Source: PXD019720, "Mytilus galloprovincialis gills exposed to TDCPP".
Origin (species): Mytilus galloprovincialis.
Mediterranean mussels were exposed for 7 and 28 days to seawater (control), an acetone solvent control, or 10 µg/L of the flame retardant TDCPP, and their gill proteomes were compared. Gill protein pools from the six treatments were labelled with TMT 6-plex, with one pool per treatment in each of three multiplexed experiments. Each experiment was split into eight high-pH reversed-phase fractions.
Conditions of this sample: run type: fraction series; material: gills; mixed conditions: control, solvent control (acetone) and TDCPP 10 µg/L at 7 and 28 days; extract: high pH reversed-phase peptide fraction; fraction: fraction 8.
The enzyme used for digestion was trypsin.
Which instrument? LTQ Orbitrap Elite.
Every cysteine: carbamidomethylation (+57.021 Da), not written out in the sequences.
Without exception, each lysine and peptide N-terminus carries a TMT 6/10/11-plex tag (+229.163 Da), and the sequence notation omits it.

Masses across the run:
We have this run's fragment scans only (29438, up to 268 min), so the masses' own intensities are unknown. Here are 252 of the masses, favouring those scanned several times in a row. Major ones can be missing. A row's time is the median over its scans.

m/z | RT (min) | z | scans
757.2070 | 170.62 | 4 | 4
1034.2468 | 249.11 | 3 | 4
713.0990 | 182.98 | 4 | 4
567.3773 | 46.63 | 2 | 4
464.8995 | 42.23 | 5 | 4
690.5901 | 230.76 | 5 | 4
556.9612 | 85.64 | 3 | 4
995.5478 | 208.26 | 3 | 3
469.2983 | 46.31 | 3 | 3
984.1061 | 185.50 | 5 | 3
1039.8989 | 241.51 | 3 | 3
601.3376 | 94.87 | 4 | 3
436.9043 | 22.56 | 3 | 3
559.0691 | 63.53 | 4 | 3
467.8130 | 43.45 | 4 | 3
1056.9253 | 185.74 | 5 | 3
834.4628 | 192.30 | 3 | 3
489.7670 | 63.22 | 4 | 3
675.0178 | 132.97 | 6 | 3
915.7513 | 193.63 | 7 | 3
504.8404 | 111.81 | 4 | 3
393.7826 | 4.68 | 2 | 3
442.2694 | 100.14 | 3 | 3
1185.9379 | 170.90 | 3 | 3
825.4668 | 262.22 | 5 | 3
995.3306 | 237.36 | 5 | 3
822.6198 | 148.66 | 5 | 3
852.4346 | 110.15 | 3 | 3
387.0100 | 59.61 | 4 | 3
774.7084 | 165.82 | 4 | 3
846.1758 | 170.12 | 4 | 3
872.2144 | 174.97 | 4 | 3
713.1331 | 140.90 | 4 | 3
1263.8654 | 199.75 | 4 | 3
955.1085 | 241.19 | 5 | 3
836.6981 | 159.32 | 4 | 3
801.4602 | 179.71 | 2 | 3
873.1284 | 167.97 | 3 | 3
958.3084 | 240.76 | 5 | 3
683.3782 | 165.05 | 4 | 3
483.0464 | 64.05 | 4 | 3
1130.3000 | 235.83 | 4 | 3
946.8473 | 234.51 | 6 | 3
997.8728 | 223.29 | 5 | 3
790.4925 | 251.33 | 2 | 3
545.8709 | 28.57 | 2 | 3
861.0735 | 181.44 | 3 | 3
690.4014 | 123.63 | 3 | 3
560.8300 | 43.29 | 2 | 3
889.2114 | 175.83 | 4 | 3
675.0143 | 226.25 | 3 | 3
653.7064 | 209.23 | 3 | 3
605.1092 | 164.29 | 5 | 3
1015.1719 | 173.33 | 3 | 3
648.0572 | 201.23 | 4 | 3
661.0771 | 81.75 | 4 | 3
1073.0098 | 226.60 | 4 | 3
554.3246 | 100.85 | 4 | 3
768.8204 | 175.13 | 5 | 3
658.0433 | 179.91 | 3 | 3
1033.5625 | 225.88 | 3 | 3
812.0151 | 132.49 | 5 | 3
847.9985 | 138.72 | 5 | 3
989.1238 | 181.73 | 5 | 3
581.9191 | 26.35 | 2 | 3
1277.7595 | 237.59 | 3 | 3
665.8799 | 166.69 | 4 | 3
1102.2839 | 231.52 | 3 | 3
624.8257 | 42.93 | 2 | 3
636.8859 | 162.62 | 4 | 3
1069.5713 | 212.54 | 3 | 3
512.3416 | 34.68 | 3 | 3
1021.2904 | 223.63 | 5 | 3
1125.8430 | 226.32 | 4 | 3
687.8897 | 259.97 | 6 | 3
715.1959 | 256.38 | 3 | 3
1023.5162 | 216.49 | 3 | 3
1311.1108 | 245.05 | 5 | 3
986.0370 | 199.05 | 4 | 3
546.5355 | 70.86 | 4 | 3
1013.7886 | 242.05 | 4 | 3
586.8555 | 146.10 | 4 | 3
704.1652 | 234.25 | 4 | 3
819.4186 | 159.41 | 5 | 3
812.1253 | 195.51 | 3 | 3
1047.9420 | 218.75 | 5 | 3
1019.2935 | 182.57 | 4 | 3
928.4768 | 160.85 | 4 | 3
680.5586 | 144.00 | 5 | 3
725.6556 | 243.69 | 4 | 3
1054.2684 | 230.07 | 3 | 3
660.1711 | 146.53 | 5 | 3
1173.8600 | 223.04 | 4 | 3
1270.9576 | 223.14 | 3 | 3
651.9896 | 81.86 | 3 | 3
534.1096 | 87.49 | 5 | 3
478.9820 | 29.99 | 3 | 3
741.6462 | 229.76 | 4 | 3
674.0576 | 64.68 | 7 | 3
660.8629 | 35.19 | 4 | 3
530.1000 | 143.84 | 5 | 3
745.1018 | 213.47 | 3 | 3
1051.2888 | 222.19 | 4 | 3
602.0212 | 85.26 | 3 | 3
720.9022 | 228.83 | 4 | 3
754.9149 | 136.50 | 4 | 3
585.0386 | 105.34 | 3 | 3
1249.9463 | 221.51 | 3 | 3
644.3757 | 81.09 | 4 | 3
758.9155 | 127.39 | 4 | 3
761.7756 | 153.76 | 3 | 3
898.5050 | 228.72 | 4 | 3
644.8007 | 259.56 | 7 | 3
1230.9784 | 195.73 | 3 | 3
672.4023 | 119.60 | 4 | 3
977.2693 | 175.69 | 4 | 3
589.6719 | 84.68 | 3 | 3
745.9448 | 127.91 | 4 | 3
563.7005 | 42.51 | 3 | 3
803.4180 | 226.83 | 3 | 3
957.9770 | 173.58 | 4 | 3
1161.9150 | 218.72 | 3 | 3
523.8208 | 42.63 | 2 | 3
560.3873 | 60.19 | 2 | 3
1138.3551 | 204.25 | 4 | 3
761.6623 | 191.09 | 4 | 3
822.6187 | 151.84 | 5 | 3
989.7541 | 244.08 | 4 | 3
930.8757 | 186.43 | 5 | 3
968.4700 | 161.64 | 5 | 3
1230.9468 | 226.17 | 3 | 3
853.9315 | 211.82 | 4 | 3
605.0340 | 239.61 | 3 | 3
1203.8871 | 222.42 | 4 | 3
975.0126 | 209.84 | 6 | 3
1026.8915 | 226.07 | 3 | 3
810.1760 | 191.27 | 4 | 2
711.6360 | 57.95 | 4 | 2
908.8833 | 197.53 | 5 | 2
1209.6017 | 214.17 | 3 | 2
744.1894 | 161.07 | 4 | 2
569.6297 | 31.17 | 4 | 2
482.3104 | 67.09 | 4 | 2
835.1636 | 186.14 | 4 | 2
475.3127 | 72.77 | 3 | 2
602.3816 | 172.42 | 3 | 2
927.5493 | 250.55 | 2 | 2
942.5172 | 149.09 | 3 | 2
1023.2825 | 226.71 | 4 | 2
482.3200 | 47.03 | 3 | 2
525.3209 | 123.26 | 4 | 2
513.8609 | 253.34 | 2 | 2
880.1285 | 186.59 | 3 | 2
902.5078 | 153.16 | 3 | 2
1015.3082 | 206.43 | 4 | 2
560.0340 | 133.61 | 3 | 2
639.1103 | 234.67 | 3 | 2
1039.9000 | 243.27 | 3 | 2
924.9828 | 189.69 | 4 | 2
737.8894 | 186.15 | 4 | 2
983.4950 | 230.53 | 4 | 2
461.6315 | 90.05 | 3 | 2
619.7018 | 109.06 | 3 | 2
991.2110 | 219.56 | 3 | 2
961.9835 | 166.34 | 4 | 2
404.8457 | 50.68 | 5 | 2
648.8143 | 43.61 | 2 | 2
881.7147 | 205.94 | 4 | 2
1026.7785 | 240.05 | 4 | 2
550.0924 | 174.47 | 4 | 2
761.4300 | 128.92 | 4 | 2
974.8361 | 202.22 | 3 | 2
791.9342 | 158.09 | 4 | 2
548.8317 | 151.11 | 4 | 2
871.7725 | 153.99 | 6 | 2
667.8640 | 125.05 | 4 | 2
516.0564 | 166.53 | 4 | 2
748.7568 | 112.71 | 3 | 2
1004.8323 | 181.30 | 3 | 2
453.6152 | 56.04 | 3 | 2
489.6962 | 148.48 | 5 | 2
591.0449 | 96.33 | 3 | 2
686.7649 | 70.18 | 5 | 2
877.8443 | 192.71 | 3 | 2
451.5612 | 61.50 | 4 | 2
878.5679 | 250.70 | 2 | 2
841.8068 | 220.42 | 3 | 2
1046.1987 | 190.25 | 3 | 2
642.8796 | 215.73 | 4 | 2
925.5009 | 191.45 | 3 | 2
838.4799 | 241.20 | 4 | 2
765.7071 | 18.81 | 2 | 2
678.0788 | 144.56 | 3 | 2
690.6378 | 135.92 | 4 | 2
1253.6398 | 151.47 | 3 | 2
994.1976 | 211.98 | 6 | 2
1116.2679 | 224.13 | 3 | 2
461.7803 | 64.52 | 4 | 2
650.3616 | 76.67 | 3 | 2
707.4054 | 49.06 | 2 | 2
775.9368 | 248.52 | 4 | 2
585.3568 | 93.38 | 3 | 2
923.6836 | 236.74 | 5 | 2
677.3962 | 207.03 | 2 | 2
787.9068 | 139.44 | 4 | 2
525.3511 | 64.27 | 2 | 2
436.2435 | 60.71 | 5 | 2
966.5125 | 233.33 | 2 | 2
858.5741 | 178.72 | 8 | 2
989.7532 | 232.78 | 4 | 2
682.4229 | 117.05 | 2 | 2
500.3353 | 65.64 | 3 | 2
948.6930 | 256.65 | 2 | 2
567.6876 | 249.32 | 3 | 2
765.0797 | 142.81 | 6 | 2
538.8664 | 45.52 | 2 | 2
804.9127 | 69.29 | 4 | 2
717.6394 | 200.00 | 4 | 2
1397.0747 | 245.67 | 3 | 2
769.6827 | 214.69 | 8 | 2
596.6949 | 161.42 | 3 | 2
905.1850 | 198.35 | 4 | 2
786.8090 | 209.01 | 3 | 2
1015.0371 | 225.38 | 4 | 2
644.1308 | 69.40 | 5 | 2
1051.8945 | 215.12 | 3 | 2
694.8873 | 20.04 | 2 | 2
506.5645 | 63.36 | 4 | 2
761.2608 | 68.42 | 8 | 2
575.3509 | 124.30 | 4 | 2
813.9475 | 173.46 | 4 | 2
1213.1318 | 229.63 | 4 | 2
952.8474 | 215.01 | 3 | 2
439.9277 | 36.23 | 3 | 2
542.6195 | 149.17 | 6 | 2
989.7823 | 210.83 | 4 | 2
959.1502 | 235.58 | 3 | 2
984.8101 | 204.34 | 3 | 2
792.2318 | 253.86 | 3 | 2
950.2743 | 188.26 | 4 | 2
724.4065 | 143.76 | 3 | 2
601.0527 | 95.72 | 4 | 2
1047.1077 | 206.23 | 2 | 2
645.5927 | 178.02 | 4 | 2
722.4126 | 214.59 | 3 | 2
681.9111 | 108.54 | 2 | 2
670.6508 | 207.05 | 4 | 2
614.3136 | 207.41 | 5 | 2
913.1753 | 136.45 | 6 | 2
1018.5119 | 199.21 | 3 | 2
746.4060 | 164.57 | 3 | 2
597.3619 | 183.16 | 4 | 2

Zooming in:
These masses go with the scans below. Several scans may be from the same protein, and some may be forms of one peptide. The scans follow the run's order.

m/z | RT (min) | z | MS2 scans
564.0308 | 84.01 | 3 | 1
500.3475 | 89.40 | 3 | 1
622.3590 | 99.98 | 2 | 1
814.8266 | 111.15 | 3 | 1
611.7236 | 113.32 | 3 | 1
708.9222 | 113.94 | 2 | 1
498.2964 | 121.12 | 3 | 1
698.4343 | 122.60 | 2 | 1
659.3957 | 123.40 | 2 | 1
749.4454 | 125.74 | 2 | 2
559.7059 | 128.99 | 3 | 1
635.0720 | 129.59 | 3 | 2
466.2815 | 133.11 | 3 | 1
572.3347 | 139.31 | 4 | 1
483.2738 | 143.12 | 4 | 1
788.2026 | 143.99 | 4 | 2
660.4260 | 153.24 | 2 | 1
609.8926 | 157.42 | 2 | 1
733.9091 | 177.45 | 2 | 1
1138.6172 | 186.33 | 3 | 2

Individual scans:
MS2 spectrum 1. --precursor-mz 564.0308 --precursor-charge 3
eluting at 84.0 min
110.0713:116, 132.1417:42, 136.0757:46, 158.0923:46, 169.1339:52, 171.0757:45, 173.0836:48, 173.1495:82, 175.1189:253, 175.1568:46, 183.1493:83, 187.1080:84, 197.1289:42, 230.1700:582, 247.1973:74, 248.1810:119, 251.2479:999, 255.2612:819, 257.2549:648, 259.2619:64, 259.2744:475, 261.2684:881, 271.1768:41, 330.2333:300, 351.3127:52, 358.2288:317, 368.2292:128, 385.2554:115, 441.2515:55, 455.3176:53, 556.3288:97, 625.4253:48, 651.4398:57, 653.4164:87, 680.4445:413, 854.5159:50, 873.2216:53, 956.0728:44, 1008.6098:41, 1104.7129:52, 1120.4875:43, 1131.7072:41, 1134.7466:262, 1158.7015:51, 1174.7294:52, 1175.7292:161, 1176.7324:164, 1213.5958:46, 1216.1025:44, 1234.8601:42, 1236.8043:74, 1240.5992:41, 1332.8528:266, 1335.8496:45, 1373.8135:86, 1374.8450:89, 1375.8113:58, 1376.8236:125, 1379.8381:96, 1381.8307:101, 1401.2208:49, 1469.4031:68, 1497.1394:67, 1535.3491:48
Best candidate: QPTPKPVVPIR (99%)
From: Adenylate/nucleoside-diphosphate kinase (MGAL_10B006334, A0A8B6FU46)
Fragment ions: 230.1700: whole tag, 680.4445: y6, 358.2288: b1, 330.2333: a1, 1332.8528: y10, 1134.7466: y8, 175.1189: y1, 368.2292: y3-NH3, 385.2554: y3, 556.3288: b3, 653.4164: b8 2+, 651.4398: internal-PKPV, 158.0923: y1-NH3, 271.1768: y2-NH3

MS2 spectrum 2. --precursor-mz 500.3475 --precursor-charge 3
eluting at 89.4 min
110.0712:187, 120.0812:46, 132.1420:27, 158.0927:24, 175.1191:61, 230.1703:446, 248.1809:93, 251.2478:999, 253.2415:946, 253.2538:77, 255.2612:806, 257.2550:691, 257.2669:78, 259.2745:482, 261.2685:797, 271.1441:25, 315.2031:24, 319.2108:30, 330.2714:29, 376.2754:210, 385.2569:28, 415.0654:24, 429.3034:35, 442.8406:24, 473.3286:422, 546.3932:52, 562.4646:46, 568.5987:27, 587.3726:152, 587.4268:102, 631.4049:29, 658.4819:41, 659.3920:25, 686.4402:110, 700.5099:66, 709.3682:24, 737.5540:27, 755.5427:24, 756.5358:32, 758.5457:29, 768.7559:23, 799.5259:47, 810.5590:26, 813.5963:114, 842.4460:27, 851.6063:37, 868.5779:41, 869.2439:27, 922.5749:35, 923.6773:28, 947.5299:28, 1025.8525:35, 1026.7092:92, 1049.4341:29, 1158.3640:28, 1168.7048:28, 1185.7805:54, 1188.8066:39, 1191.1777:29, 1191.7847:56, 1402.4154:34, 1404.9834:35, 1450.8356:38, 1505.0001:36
Best candidate: KLLVNPK (98%)
From: Doublecortin domain-containing protein (MGAL_10B031889, A0A8B6D2P4)
Fragment ions: 230.1703: whole tag, 473.3286: y2, 376.2754: y1, 587.3726: y3, 813.5963: b3, 686.4402: y4, 587.4268: b1, 1026.7092: b5, 700.5099: b2, 799.5259: y5

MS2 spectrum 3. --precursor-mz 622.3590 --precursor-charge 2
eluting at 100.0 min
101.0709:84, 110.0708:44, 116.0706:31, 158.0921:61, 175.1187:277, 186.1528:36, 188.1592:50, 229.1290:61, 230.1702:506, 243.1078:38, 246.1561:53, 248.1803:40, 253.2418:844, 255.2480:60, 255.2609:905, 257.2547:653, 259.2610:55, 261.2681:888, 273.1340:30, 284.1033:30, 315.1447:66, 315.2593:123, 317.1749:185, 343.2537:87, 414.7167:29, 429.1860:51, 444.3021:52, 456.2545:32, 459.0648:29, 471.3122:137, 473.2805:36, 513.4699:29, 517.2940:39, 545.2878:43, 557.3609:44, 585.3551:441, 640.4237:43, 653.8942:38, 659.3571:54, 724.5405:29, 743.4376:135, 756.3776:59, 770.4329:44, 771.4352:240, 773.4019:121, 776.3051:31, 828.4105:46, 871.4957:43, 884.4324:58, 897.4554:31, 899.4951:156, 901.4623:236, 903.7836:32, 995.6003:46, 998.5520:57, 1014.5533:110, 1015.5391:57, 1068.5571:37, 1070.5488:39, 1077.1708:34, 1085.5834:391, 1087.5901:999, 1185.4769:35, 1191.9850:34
Best candidate: LQNWQVAR (99%)
From: Cilia- and flagella-associated protein 126 (MGAL_10B037626, A0A8B6HJY0)
Fragment ions: 230.1702: whole tag, 585.3551: b3, 175.1187: y1, 771.4352: b4, 901.4623: y7, 899.4951: b5, 471.3122: b2, 743.4376: a4, 315.2593: a1, 773.4019: y6, 343.2537: b1, 101.0709: immonium Q, 158.0921: y1-NH3, 229.1290: y2-NH3, 756.3776: y6-NH3, 884.4324: y7-NH3, 998.5520: b6, 659.3571: y5, 246.1561: y2, 429.1860: internal-QNW, 557.3609: a3, 871.4957: a5, 473.2805: y4, 456.2545: y4-NH3

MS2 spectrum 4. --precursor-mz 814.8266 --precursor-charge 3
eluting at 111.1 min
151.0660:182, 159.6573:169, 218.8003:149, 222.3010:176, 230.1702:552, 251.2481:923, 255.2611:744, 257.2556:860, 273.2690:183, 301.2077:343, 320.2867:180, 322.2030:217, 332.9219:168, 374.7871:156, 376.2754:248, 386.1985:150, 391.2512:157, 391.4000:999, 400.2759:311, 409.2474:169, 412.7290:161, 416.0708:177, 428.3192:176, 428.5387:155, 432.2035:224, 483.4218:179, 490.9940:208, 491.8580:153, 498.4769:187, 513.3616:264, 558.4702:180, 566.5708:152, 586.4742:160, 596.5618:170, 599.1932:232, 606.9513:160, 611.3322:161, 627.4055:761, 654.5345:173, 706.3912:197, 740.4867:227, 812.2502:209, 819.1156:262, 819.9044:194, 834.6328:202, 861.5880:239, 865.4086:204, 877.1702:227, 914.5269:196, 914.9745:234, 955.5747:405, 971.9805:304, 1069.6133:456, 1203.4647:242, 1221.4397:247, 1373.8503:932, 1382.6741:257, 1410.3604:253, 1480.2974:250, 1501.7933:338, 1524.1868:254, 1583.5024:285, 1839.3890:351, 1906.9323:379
Best candidate: AVLNLSGANPSQTVQKK (99%)
From: Poly [ADP-ribose] polymerase (MGAL_10B032600, A0A8B6CYA7)
Fragment ions: 1373.8503: y8, 627.4055: b4, 230.1702: whole tag, 1069.6133: b9, 955.5747: b8, 301.2077: b1, 400.2759: b2, 513.3616: b3, 376.2754: y1, 861.5880: y3, 740.4867: b5

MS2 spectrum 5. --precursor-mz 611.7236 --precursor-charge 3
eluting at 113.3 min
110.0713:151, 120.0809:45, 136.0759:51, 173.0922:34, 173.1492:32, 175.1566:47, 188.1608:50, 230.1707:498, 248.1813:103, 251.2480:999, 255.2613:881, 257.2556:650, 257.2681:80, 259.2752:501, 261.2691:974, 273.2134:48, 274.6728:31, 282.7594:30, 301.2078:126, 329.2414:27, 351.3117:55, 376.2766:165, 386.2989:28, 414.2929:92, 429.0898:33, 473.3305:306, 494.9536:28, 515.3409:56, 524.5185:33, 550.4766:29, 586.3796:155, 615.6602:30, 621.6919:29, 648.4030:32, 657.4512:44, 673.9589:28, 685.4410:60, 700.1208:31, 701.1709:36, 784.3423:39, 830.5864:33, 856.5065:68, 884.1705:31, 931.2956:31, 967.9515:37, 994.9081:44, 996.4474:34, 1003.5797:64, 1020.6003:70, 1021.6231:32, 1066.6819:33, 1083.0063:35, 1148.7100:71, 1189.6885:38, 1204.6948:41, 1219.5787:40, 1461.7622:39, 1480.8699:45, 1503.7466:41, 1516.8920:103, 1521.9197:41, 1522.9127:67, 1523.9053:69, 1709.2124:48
Best candidate: ALTAVGNFKPK (99%)
From: Adenylate/nucleoside-diphosphate kinase (MGAL_10B006334, A0A8B6FU46)
Fragment ions: 230.1707: whole tag, 473.3305: y2, 376.2766: y1, 586.3796: b4, 301.2078: b1, 414.2929: b2, 1148.7100: y6, 856.5065: b7, 1003.5797: b8, 685.4410: b5, 515.3409: b3, 273.2134: a1, 120.0809: immonium F, 657.4512: a5, 830.5864: y3, 386.2989: a2

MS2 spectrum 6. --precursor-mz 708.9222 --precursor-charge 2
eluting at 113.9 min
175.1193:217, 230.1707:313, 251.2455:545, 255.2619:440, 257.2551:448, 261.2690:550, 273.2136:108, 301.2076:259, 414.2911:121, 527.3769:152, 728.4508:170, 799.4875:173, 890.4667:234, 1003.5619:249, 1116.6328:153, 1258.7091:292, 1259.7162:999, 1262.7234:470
Best candidate: ALISNAATSALR (99%)
From: Transmembrane protein 33 (MGAL_10B024572, A0A8B6FNW3)
Fragment ions: 230.1707: whole tag, 301.2076: b1, 1003.5619: y10, 890.4667: y9, 175.1193: y1, 799.4875: b6, 728.4508: b5, 1116.6328: y11, 527.3769: b3, 414.2911: b2, 273.2136: a1

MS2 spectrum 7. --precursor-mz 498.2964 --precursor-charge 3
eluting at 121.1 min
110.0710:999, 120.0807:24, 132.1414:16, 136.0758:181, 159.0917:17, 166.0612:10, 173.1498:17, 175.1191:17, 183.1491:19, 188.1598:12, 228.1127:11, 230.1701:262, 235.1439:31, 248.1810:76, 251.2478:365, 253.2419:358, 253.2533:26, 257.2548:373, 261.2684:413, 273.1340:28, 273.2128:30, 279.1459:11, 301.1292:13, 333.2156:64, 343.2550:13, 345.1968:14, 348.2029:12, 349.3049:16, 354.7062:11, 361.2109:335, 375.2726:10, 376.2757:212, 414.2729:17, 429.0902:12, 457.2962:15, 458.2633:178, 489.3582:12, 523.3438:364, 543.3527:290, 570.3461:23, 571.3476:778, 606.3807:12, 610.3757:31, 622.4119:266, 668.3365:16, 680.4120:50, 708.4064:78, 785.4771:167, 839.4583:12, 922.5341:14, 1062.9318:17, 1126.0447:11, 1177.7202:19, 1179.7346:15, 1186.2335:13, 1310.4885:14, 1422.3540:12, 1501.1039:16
Best candidate: MPIHYVFK (99%)
From: Poly [ADP-ribose] polymerase (MGAL_10B032600, A0A8B6CYA7)
Fragment ions: 110.0710: immonium H, 571.3476: b3, 523.3438: y2, 361.2109: b1, 543.3527: a3, 622.4119: y3, 230.1701: whole tag, 376.2757: y1, 136.0758: immonium Y, 458.2633: b2, 785.4771: y4, 708.4064: b4, 333.2156: a1, 680.4120: a4, 273.1340: internal-HY-CO, 120.0807: immonium F, 922.5341: y5, 301.1292: internal-HY, 348.2029: internal-PIH, 354.7062: b4 2+

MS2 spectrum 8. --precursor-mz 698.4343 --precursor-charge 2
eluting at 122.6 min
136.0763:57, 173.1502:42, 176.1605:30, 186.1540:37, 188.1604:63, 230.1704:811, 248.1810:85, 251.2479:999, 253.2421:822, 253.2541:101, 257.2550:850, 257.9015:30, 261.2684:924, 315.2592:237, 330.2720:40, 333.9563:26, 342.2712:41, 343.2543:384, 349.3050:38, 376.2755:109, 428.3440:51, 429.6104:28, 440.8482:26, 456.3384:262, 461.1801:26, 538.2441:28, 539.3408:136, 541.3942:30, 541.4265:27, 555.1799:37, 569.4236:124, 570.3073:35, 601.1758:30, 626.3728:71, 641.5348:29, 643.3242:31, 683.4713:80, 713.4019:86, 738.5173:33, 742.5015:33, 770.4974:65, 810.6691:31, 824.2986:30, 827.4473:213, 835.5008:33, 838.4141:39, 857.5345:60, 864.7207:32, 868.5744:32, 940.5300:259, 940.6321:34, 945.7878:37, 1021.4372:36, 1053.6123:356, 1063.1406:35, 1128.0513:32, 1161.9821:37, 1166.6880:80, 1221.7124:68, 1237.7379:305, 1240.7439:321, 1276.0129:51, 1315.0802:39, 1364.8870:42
Best candidate: ILLNSSYK (99%)
From: Poly [ADP-ribose] polymerase (MGAL_10B032600, A0A8B6CYA7)
Fragment ions: 230.1704: whole tag, 343.2543: b1, 1053.6123: y7, 456.3384: b2, 940.5300: y6, 315.2592: a1, 827.4473: y5, 539.3408: y2, 569.4236: b3, 376.2755: y1, 713.4019: y4, 683.4713: b4, 626.3728: y3, 770.4974: b5, 857.5345: b6, 136.0763: immonium Y, 428.3440: a2, 742.5015: a5, 541.4265: a3

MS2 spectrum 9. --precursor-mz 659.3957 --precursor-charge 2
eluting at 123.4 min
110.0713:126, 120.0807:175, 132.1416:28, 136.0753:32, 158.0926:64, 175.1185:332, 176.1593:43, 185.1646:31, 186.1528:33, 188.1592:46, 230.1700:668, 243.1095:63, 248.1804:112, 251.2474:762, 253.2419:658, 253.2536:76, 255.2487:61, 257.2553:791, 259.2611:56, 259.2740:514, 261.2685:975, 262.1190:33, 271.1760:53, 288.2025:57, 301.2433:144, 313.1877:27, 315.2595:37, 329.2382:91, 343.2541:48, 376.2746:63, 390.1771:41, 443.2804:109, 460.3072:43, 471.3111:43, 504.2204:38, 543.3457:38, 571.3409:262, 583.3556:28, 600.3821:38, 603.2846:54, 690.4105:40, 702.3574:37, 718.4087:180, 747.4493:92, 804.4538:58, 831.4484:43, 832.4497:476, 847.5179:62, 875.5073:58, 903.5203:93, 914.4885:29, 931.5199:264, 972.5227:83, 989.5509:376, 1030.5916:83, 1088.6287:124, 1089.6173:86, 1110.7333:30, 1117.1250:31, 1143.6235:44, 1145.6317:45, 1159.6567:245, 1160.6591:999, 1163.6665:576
Best candidate: VNQFNVVLR (99%)
From: Poly [ADP-ribose] polymerase (MGAL_10B032600, A0A8B6CYA7)
Fragment ions: 230.1700: whole tag, 832.4497: b5, 989.5509: y8, 175.1185: y1, 931.5199: b6, 571.3409: b3, 718.4087: b4, 120.0807: immonium F, 301.2433: a1, 443.2804: b2, 903.5203: a6, 747.4493: y6, 329.2382: b1, 972.5227: y8-NH3, 1030.5916: b7, 158.0926: y1-NH3, 875.5073: y7, 804.4538: a5, 288.2025: y2, 271.1760: y2-NH3, 390.1771: internal-NQF, 690.4105: a4, 504.2204: internal-NQFN, 543.3457: a3, 600.3821: y5, 914.4885: b6-NH3, 583.3556: y5-NH3, 313.1877: internal-NVV

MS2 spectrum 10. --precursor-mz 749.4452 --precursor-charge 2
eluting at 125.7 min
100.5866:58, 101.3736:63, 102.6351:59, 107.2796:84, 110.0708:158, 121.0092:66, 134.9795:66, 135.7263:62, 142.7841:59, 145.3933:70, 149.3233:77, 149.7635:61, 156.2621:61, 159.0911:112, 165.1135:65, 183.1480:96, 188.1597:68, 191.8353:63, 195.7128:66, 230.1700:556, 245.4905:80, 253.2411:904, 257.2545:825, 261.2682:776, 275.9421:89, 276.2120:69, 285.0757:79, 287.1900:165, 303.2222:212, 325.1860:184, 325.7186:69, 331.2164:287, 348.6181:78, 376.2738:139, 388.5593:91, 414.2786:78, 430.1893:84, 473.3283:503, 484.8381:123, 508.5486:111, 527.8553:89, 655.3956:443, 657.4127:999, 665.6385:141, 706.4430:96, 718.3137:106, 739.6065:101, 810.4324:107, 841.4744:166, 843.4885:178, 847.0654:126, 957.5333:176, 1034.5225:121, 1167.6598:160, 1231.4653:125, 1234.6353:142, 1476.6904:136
Best candidate: TPINWPSPK (99%)
From: Cilia- and flagella-associated protein 126 (MGAL_10B037626, A0A8B6HJY0)
Fragment ions: 657.4127: y4, 230.1700: whole tag, 473.3283: y2, 655.3956: b4, 331.2164: b1, 303.2222: a1, 325.1860: internal-PIN, 843.4885: y5, 957.5333: y6, 841.4744: b5, 1167.6598: y8, 376.2738: y1, 159.0911: immonium W

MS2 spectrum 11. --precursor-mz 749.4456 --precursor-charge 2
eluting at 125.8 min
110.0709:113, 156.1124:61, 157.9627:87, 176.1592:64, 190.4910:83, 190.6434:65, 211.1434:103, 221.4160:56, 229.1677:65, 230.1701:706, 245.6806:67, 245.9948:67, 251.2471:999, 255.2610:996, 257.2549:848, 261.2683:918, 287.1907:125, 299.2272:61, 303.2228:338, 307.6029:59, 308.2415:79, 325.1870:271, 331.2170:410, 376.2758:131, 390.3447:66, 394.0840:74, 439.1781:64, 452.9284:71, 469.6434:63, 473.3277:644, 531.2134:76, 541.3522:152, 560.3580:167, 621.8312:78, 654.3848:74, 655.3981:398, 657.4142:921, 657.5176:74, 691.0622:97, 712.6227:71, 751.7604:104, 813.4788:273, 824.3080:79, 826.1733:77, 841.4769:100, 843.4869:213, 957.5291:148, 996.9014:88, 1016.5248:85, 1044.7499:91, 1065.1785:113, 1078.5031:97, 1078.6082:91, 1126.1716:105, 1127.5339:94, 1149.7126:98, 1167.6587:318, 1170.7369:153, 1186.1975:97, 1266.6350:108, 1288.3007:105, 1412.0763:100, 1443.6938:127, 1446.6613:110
Same precursor as scan 10 and at about the same time. Shared peaks include scan 10's b4, b5, y1, y2, y4, y5, y6 and y8.
Best candidate: TPINWPSPK (99%)
From: Cilia- and flagella-associated protein 126 (MGAL_10B037626, A0A8B6HJY0)
Fragment ions: 657.4142: y4, 230.1701: whole tag, 473.3277: y2, 331.2170: b1, 655.3981: b4, 303.2228: a1, 1167.6587: y8, 813.4788: a5, 325.1870: internal-PIN, 843.4869: y5, 560.3580: y3, 541.3522: b3, 957.5291: y6, 376.2758: y1, 841.4769: b5

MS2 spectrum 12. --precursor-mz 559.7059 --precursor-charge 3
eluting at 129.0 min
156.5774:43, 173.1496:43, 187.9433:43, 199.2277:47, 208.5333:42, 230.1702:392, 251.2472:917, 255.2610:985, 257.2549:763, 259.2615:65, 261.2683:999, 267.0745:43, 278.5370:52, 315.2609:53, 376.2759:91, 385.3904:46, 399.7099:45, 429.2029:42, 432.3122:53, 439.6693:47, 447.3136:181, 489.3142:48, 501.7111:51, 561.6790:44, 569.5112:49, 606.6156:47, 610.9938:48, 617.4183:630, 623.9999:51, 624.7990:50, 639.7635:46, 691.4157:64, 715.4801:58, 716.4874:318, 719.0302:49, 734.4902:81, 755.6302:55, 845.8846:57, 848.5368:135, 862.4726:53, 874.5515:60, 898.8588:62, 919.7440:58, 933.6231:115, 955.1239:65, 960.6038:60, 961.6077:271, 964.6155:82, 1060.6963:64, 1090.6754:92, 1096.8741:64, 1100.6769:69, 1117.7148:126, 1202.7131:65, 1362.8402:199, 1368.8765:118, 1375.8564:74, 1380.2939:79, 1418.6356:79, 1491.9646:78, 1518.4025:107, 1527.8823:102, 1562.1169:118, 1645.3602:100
Best candidate: KFNLVGLAK (99%)
From: Tubulin polymerization-promoting protein family member 3 (MGAL_10B070910, A0A8B6EIH5)
Fragment ions: 617.4183: y4, 230.1702: whole tag, 716.4874: y5, 447.3136: y2, 848.5368: b3, 1117.7148: b6, 1090.6754: y8, 376.2759: y1, 734.4902: b2, 1100.6769: b6-NH3, 1060.6963: b5

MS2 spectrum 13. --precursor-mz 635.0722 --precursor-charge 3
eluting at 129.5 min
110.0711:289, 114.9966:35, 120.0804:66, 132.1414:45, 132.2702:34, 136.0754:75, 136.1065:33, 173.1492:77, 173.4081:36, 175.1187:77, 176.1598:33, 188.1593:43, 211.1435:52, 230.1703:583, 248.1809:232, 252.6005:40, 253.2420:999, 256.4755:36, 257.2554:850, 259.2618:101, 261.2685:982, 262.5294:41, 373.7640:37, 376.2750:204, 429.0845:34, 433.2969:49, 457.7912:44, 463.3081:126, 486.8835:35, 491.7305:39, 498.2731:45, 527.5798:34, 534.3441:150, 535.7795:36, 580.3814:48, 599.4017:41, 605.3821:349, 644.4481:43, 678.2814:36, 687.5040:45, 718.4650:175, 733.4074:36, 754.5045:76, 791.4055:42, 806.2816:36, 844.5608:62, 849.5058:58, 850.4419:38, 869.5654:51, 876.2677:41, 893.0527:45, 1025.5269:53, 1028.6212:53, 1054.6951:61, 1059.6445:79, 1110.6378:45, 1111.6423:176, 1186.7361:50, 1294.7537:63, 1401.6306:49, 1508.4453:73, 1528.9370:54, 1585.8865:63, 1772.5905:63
Best candidate: GKLSPLMIAASK (99%)
From: Poly [ADP-ribose] polymerase (MGAL_10B032600, A0A8B6CYA7)
Fragment ions: 230.1703: whole tag, 605.3821: y4, 376.2750: y1, 718.4650: y5, 534.3441: y3, 463.3081: y2, 1059.6445: y8, 844.5608: b4, 1054.6951: b6, 849.5058: y6, 644.4481: b2

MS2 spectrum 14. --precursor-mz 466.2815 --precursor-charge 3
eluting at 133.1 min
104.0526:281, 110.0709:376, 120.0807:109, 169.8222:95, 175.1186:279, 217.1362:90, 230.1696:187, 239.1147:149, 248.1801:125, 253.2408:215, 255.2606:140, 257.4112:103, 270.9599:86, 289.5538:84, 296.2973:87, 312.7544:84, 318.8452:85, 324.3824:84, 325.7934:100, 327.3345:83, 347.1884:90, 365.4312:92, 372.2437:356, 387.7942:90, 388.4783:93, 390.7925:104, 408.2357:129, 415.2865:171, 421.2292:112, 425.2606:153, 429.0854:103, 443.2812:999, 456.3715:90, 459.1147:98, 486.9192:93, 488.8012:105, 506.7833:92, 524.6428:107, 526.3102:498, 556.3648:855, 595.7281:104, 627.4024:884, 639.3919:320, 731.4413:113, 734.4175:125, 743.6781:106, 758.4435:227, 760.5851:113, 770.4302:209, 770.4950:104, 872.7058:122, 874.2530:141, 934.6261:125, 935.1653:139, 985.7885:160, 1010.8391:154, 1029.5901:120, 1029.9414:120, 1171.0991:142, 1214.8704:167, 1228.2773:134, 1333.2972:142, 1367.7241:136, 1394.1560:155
Best candidate: AAALAMLTHIR (99%)
From: MG_TARBP2 (A0A140H124)
Fragment ions: 443.2812: b3, 627.4024: b5, 556.3648: b4, 526.3102: y4, 110.0709: immonium H, 372.2437: b2, 639.3919: y5, 104.0526: immonium M, 175.1186: y1, 758.4435: b6, 770.4302: y6, 230.1696: whole tag, 415.2865: a3, 425.2606: y3, 239.1147: internal-TH, 408.2357: y3-NH3

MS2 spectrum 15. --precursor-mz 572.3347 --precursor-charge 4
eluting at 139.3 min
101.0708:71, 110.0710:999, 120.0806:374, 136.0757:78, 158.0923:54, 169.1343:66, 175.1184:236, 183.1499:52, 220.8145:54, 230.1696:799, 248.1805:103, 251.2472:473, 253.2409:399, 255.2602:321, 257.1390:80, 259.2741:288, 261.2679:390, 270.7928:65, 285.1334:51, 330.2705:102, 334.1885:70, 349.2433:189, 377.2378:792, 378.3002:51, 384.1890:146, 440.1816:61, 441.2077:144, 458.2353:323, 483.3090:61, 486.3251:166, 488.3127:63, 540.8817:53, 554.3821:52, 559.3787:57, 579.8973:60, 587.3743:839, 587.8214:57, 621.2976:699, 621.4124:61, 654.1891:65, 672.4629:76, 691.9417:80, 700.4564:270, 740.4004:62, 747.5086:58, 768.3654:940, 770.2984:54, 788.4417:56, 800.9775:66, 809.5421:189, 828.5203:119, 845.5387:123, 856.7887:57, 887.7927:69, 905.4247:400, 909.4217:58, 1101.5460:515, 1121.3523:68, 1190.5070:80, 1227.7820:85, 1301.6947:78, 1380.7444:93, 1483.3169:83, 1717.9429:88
Best candidate: FPLLQKPVHFYGPER (99%)
From: NADPH-dependent FMN reductase-like domain-containing protein (MGAL_10B064152, A0A8B6DJF1)
Fragment ions: 110.0710: immonium H, 768.3654: y6, 587.3743: b3, 230.1696: whole tag, 377.2378: b1, 621.2976: y5, 1101.5460: y9, 905.4247: y7, 120.0806: immonium F, 458.2353: y4, 700.4564: b4, 175.1184: y1, 349.2433: a1, 809.5421: internal-PLLQK, 486.3251: internal-QK, 384.1890: y3-NH3, 441.2077: y4-NH3, 828.5203: b5, 257.1390: internal-HF-CO, 136.0757: immonium Y, 672.4629: a4, 101.0708: immonium Q, 334.1885: internal-PVH, 559.3787: a3, 158.0923: y1-NH3, 554.3821: internal-KPV, 285.1334: internal-HF

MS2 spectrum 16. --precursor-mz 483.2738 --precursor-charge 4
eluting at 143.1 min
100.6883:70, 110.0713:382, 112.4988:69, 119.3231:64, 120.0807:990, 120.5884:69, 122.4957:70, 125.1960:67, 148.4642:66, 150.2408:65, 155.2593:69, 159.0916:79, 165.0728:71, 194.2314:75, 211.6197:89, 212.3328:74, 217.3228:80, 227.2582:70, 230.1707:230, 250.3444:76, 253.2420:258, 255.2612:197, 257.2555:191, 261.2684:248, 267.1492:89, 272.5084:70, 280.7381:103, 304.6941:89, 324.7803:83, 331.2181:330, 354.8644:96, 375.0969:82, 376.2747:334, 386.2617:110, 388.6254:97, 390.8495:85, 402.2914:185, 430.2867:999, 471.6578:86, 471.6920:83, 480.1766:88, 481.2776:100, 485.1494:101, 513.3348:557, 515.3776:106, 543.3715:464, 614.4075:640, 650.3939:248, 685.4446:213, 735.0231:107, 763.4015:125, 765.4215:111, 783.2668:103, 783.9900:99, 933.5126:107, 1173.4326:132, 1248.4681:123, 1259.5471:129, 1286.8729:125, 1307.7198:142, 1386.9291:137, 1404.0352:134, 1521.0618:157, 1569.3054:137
Best candidate: TVIAAFFWDHHK (99%)
From: Poly [ADP-ribose] polymerase (MGAL_10B032600, A0A8B6CYA7)
Fragment ions: 430.2867: b2, 120.0807: immonium F, 614.4075: b4, 513.3348: y2, 543.3715: b3, 110.0713: immonium H, 376.2747: y1, 331.2181: b1, 650.3939: y3, 230.1707: whole tag, 685.4446: b5, 402.2914: a2, 765.4215: y4, 515.3776: a3, 159.0916: immonium W

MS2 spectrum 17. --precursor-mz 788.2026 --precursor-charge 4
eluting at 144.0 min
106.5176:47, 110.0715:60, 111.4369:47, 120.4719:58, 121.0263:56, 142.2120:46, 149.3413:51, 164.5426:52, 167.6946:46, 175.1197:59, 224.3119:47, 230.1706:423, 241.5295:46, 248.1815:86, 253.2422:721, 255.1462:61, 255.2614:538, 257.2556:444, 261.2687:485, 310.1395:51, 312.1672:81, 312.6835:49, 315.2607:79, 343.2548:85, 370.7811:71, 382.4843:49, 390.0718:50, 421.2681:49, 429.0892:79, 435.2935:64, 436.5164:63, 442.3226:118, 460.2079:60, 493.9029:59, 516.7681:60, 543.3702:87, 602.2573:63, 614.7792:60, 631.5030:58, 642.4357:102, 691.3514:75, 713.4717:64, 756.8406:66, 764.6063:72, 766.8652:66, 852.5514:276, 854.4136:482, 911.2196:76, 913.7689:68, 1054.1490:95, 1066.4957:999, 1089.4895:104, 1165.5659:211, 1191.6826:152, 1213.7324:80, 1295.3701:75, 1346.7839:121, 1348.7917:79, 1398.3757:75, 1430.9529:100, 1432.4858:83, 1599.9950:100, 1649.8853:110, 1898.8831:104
Best candidate: IVTVARPAPPDAPIKVPDYSGFAGPR (90%)
From: MYCBP-associated protein (MGAL_10B006969, A0A8B6BIY8)
Fragment ions: 1066.4957: y10, 854.4136: y8, 230.1706: whole tag, 852.5514: b6-NH3, 1165.5659: y11, 1346.7839: b11, 442.3226: b2, 642.4357: b4, 543.3702: b3, 343.2548: b1, 312.1672: y3-NH3, 315.2607: a1, 691.3514: y7, 435.2935: b6 2+, 713.4717: b5, 255.1462: y2-NH3, 175.1197: y1, 310.1395: internal-PPD

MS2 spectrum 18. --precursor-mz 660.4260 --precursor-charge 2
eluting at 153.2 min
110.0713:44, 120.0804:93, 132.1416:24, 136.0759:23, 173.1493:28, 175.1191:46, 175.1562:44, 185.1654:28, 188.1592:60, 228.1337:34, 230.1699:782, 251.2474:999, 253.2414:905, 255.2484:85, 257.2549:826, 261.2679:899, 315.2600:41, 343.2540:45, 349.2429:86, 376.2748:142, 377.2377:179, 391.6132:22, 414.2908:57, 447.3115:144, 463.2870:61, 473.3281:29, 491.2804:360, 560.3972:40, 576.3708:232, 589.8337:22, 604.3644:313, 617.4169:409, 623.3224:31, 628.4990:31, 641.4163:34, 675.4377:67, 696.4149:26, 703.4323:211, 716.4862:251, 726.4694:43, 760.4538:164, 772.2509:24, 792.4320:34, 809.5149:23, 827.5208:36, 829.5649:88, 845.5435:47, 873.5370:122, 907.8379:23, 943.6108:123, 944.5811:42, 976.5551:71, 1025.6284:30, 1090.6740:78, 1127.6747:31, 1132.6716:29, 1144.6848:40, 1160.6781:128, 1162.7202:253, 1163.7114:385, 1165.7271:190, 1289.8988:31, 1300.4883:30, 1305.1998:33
Relative to scan 12, the neutral mass is about 357.26 Da lighter. Recurring here: that scan's y1, y2, y4 and y5. Moved by the same mass: that scan's b2 to 377.2377 (b1 here), b3 to 491.2804 (b2 here), b5 to 703.4323 (b4 here), b6 to 760.4538 (b5 here).
Best candidate: FNLVGLAK (99%)
From: Tubulin polymerization-promoting protein family member 3 (MGAL_10B070910, A0A8B6EIH5)
Fragment ions: 230.1699: whole tag, 617.4169: y4, 491.2804: b2, 604.3644: b3, 716.4862: y5, 576.3708: a3, 703.4323: b4, 377.2377: b1, 760.4538: b5, 447.3115: y2, 376.2748: y1, 943.6108: y7, 873.5370: b6, 120.0804: immonium F, 829.5649: y6, 349.2429: a1, 675.4377: a4, 463.2870: a2, 845.5435: a6, 944.5811: b7, 560.3972: y3

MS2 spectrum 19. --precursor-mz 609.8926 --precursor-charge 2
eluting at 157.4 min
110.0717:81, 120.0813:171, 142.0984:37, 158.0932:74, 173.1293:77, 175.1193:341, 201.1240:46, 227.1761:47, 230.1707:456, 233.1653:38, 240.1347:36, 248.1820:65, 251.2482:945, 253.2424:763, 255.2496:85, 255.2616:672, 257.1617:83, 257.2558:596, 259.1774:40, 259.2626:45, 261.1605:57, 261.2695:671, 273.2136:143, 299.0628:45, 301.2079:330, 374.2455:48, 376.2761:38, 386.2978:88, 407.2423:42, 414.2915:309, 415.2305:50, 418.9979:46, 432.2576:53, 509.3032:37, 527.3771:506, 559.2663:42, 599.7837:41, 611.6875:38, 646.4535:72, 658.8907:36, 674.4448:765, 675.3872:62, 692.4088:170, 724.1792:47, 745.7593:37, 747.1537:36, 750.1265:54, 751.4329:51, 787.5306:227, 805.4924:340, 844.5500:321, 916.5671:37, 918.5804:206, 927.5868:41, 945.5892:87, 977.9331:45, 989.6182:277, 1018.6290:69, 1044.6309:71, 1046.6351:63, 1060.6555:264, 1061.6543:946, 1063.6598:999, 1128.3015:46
Best candidate: AILFLGTVR (99%)
From: NADPH-dependent FMN reductase-like domain-containing protein (MGAL_10B064152, A0A8B6DJF1)
Fragment ions: 674.4448: b4, 527.3771: b3, 230.1707: whole tag, 175.1193: y1, 805.4924: y7, 301.2079: b1, 844.5500: b6, 414.2915: b2, 787.5306: b5, 918.5804: y8, 120.0813: immonium F, 692.4088: y6, 273.2136: a1, 386.2978: a2, 257.1617: y2-NH3, 158.0932: y1-NH3, 646.4535: a4, 675.3872: y6-NH3, 432.2576: y4, 415.2305: y4-NH3, 374.2455: internal-ILF, 927.5868: b7-H2O

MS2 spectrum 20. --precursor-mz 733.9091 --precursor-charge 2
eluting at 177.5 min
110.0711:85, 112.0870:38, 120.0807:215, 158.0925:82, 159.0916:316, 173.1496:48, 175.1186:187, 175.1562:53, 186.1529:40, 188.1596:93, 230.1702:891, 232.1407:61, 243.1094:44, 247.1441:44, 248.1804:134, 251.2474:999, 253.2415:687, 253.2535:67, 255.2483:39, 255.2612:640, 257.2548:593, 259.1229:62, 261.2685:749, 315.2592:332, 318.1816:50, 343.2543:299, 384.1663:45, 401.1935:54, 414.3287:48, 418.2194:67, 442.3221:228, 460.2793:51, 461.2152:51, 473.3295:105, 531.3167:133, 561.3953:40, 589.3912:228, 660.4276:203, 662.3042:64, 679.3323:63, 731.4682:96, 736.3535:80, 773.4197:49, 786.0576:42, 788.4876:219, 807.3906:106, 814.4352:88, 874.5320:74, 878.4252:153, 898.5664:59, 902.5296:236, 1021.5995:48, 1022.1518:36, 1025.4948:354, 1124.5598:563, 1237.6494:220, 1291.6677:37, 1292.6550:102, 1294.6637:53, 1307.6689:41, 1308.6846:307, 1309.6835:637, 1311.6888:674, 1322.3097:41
Best candidate: IVFAAGNFWGR (99%)
From: Ornithine aminotransferase (MGAL_10B065576, A0A8B6GMH2)
Fragment ions: 230.1702: whole tag, 1124.5598: y10, 1025.4948: y9, 315.2592: a1, 159.0916: immonium W, 343.2543: b1, 902.5296: b7, 442.3221: b2, 589.3912: b3, 788.4876: b6, 120.0807: immonium F, 660.4276: b4, 175.1186: y1, 878.4252: y8, 807.3906: y7, 731.4682: b5, 158.0925: y1-NH3, 736.3535: y6, 874.5320: a7, 418.2194: y3, 662.3042: y5-NH3, 679.3323: y5, 232.1407: y2, 401.1935: y3-NH3, 318.1816: internal-VFA, 414.3287: a2, 243.1094: internal-AGN, 561.3953: a3, 112.0870: immonium R-NH3

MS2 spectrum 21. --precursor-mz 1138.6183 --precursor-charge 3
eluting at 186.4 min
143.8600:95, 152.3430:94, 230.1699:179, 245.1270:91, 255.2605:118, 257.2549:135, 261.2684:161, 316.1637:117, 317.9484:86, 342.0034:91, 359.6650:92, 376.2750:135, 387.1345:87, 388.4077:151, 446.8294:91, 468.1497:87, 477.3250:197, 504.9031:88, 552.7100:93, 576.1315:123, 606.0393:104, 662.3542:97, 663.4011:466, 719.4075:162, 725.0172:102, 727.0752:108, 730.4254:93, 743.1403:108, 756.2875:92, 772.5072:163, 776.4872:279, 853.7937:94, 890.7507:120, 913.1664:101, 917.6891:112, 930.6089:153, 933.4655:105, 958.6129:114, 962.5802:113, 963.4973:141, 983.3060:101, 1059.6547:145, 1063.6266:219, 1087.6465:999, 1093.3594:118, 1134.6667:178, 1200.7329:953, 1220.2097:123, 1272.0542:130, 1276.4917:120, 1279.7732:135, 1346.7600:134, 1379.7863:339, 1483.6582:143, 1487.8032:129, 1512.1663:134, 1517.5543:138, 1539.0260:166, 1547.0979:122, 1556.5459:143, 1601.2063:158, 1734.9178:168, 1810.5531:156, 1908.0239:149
Best candidate: KGQSVEIPCEFTSNPFATSVIWTK (90%)
From: Hemicentin (MGAL_10B052986, A0A8B6GHQ6)
Fragment ions: 1087.6465: b6, 1200.7329: b7, 663.4011: y3, 776.4872: y4, 1063.6266: y7, 477.3250: y2, 230.1699: whole tag, 1134.6667: y8, 772.5072: b3, 930.6089: a5, 1059.6547: a6, 376.2750: y1, 1279.7732: b8-H2O, 316.1637: internal-PFA, 958.6129: b5, 962.5802: y6, 387.1345: internal-PCE

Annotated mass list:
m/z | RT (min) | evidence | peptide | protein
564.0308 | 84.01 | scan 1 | QPTPKPVVPIR | Adenylate/nucleoside-diphosphate kinase (A0A8B6FU46)
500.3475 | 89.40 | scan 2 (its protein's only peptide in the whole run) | KLLVNPK | Doublecortin domain-containing protein (A0A8B6D2P4) (rests on one peptide)
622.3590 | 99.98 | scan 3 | LQNWQVAR | Cilia- and flagella-associated protein 126 (A0A8B6HJY0)
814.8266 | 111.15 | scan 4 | AVLNLSGANPSQTVQKK | Poly [ADP-ribose] polymerase (A0A8B6CYA7)
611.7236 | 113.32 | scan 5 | ALTAVGNFKPK | Adenylate/nucleoside-diphosphate kinase (A0A8B6FU46)
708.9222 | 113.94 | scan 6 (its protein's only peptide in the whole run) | ALISNAATSALR | Transmembrane protein 33 (A0A8B6FNW3) (rests on one peptide)
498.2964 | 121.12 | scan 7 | MPIHYVFK | Poly [ADP-ribose] polymerase (A0A8B6CYA7)
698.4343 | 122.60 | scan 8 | ILLNSSYK | Poly [ADP-ribose] polymerase (A0A8B6CYA7)
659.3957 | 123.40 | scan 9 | VNQFNVVLR | Poly [ADP-ribose] polymerase (A0A8B6CYA7)
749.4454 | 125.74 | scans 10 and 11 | TPINWPSPK | Cilia- and flagella-associated protein 126 (A0A8B6HJY0)
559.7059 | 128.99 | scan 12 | KFNLVGLAK | Tubulin polymerization-promoting protein family member 3 (A0A8B6EIH5)
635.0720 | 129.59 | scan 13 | GKLSPLMIAASK | Poly [ADP-ribose] polymerase (A0A8B6CYA7)
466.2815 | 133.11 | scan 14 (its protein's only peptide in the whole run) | AAALAMLTHIR | MG_TARBP2 (A0A140H124) (rests on one peptide)
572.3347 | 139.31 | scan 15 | FPLLQKPVHFYGPER | NADPH-dependent FMN reductase-like domain-containing protein (A0A8B6DJF1)
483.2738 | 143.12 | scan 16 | TVIAAFFWDHHK | Poly [ADP-ribose] polymerase (A0A8B6CYA7)
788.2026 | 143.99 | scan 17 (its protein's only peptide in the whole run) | IVTVARPAPPDAPIKVPDYSGFAGPR | MYCBP-associated protein (A0A8B6BIY8) (rests on one peptide)
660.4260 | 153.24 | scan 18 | FNLVGLAK | Tubulin polymerization-promoting protein family member 3 (A0A8B6EIH5)
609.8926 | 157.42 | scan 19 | AILFLGTVR | NADPH-dependent FMN reductase-like domain-containing protein (A0A8B6DJF1)
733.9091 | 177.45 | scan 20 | IVFAAGNFWGR | Ornithine aminotransferase (A0A8B6GMH2)
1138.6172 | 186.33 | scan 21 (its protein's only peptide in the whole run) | KGQSVEIPCEFTSNPFATSVIWTK | Hemicentin (A0A8B6GHQ6) (rests on one peptide)

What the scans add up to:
- Scans 1 and 5: 2 peptides of Adenylate/nucleoside-diphosphate kinase (MGAL_10B006334, A0A8B6FU46). These scans cover residues 864-874 and 1273-1283 of its 1372 residues.
- Scans 3, 10 and 11: 2 peptides of Cilia- and flagella-associated protein 126 (MGAL_10B037626, A0A8B6HJY0). These scans cover residues 19-26 and 222-230 of its 238 residues.
- Scans 4, 7, 8, 9, 13 and 16: 6 peptides of Poly [ADP-ribose] polymerase (MGAL_10B032600, A0A8B6CYA7). These scans cover residues 205-216, 590-606, 819-826, 996-1004, 1104-1115 and 1222-1229 of its 1988 residues.
- Scans 12 and 18: 2 peptides of Tubulin polymerization-promoting protein family member 3 (MGAL_10B070910, A0A8B6EIH5). These scans cover residues 16-24 of its 179 residues.
- Scans 15 and 19: 2 peptides of NADPH-dependent FMN reductase-like domain-containing protein (MGAL_10B064152, A0A8B6DJF1). These scans cover residues 26-34 and 67-81 of its 217 residues.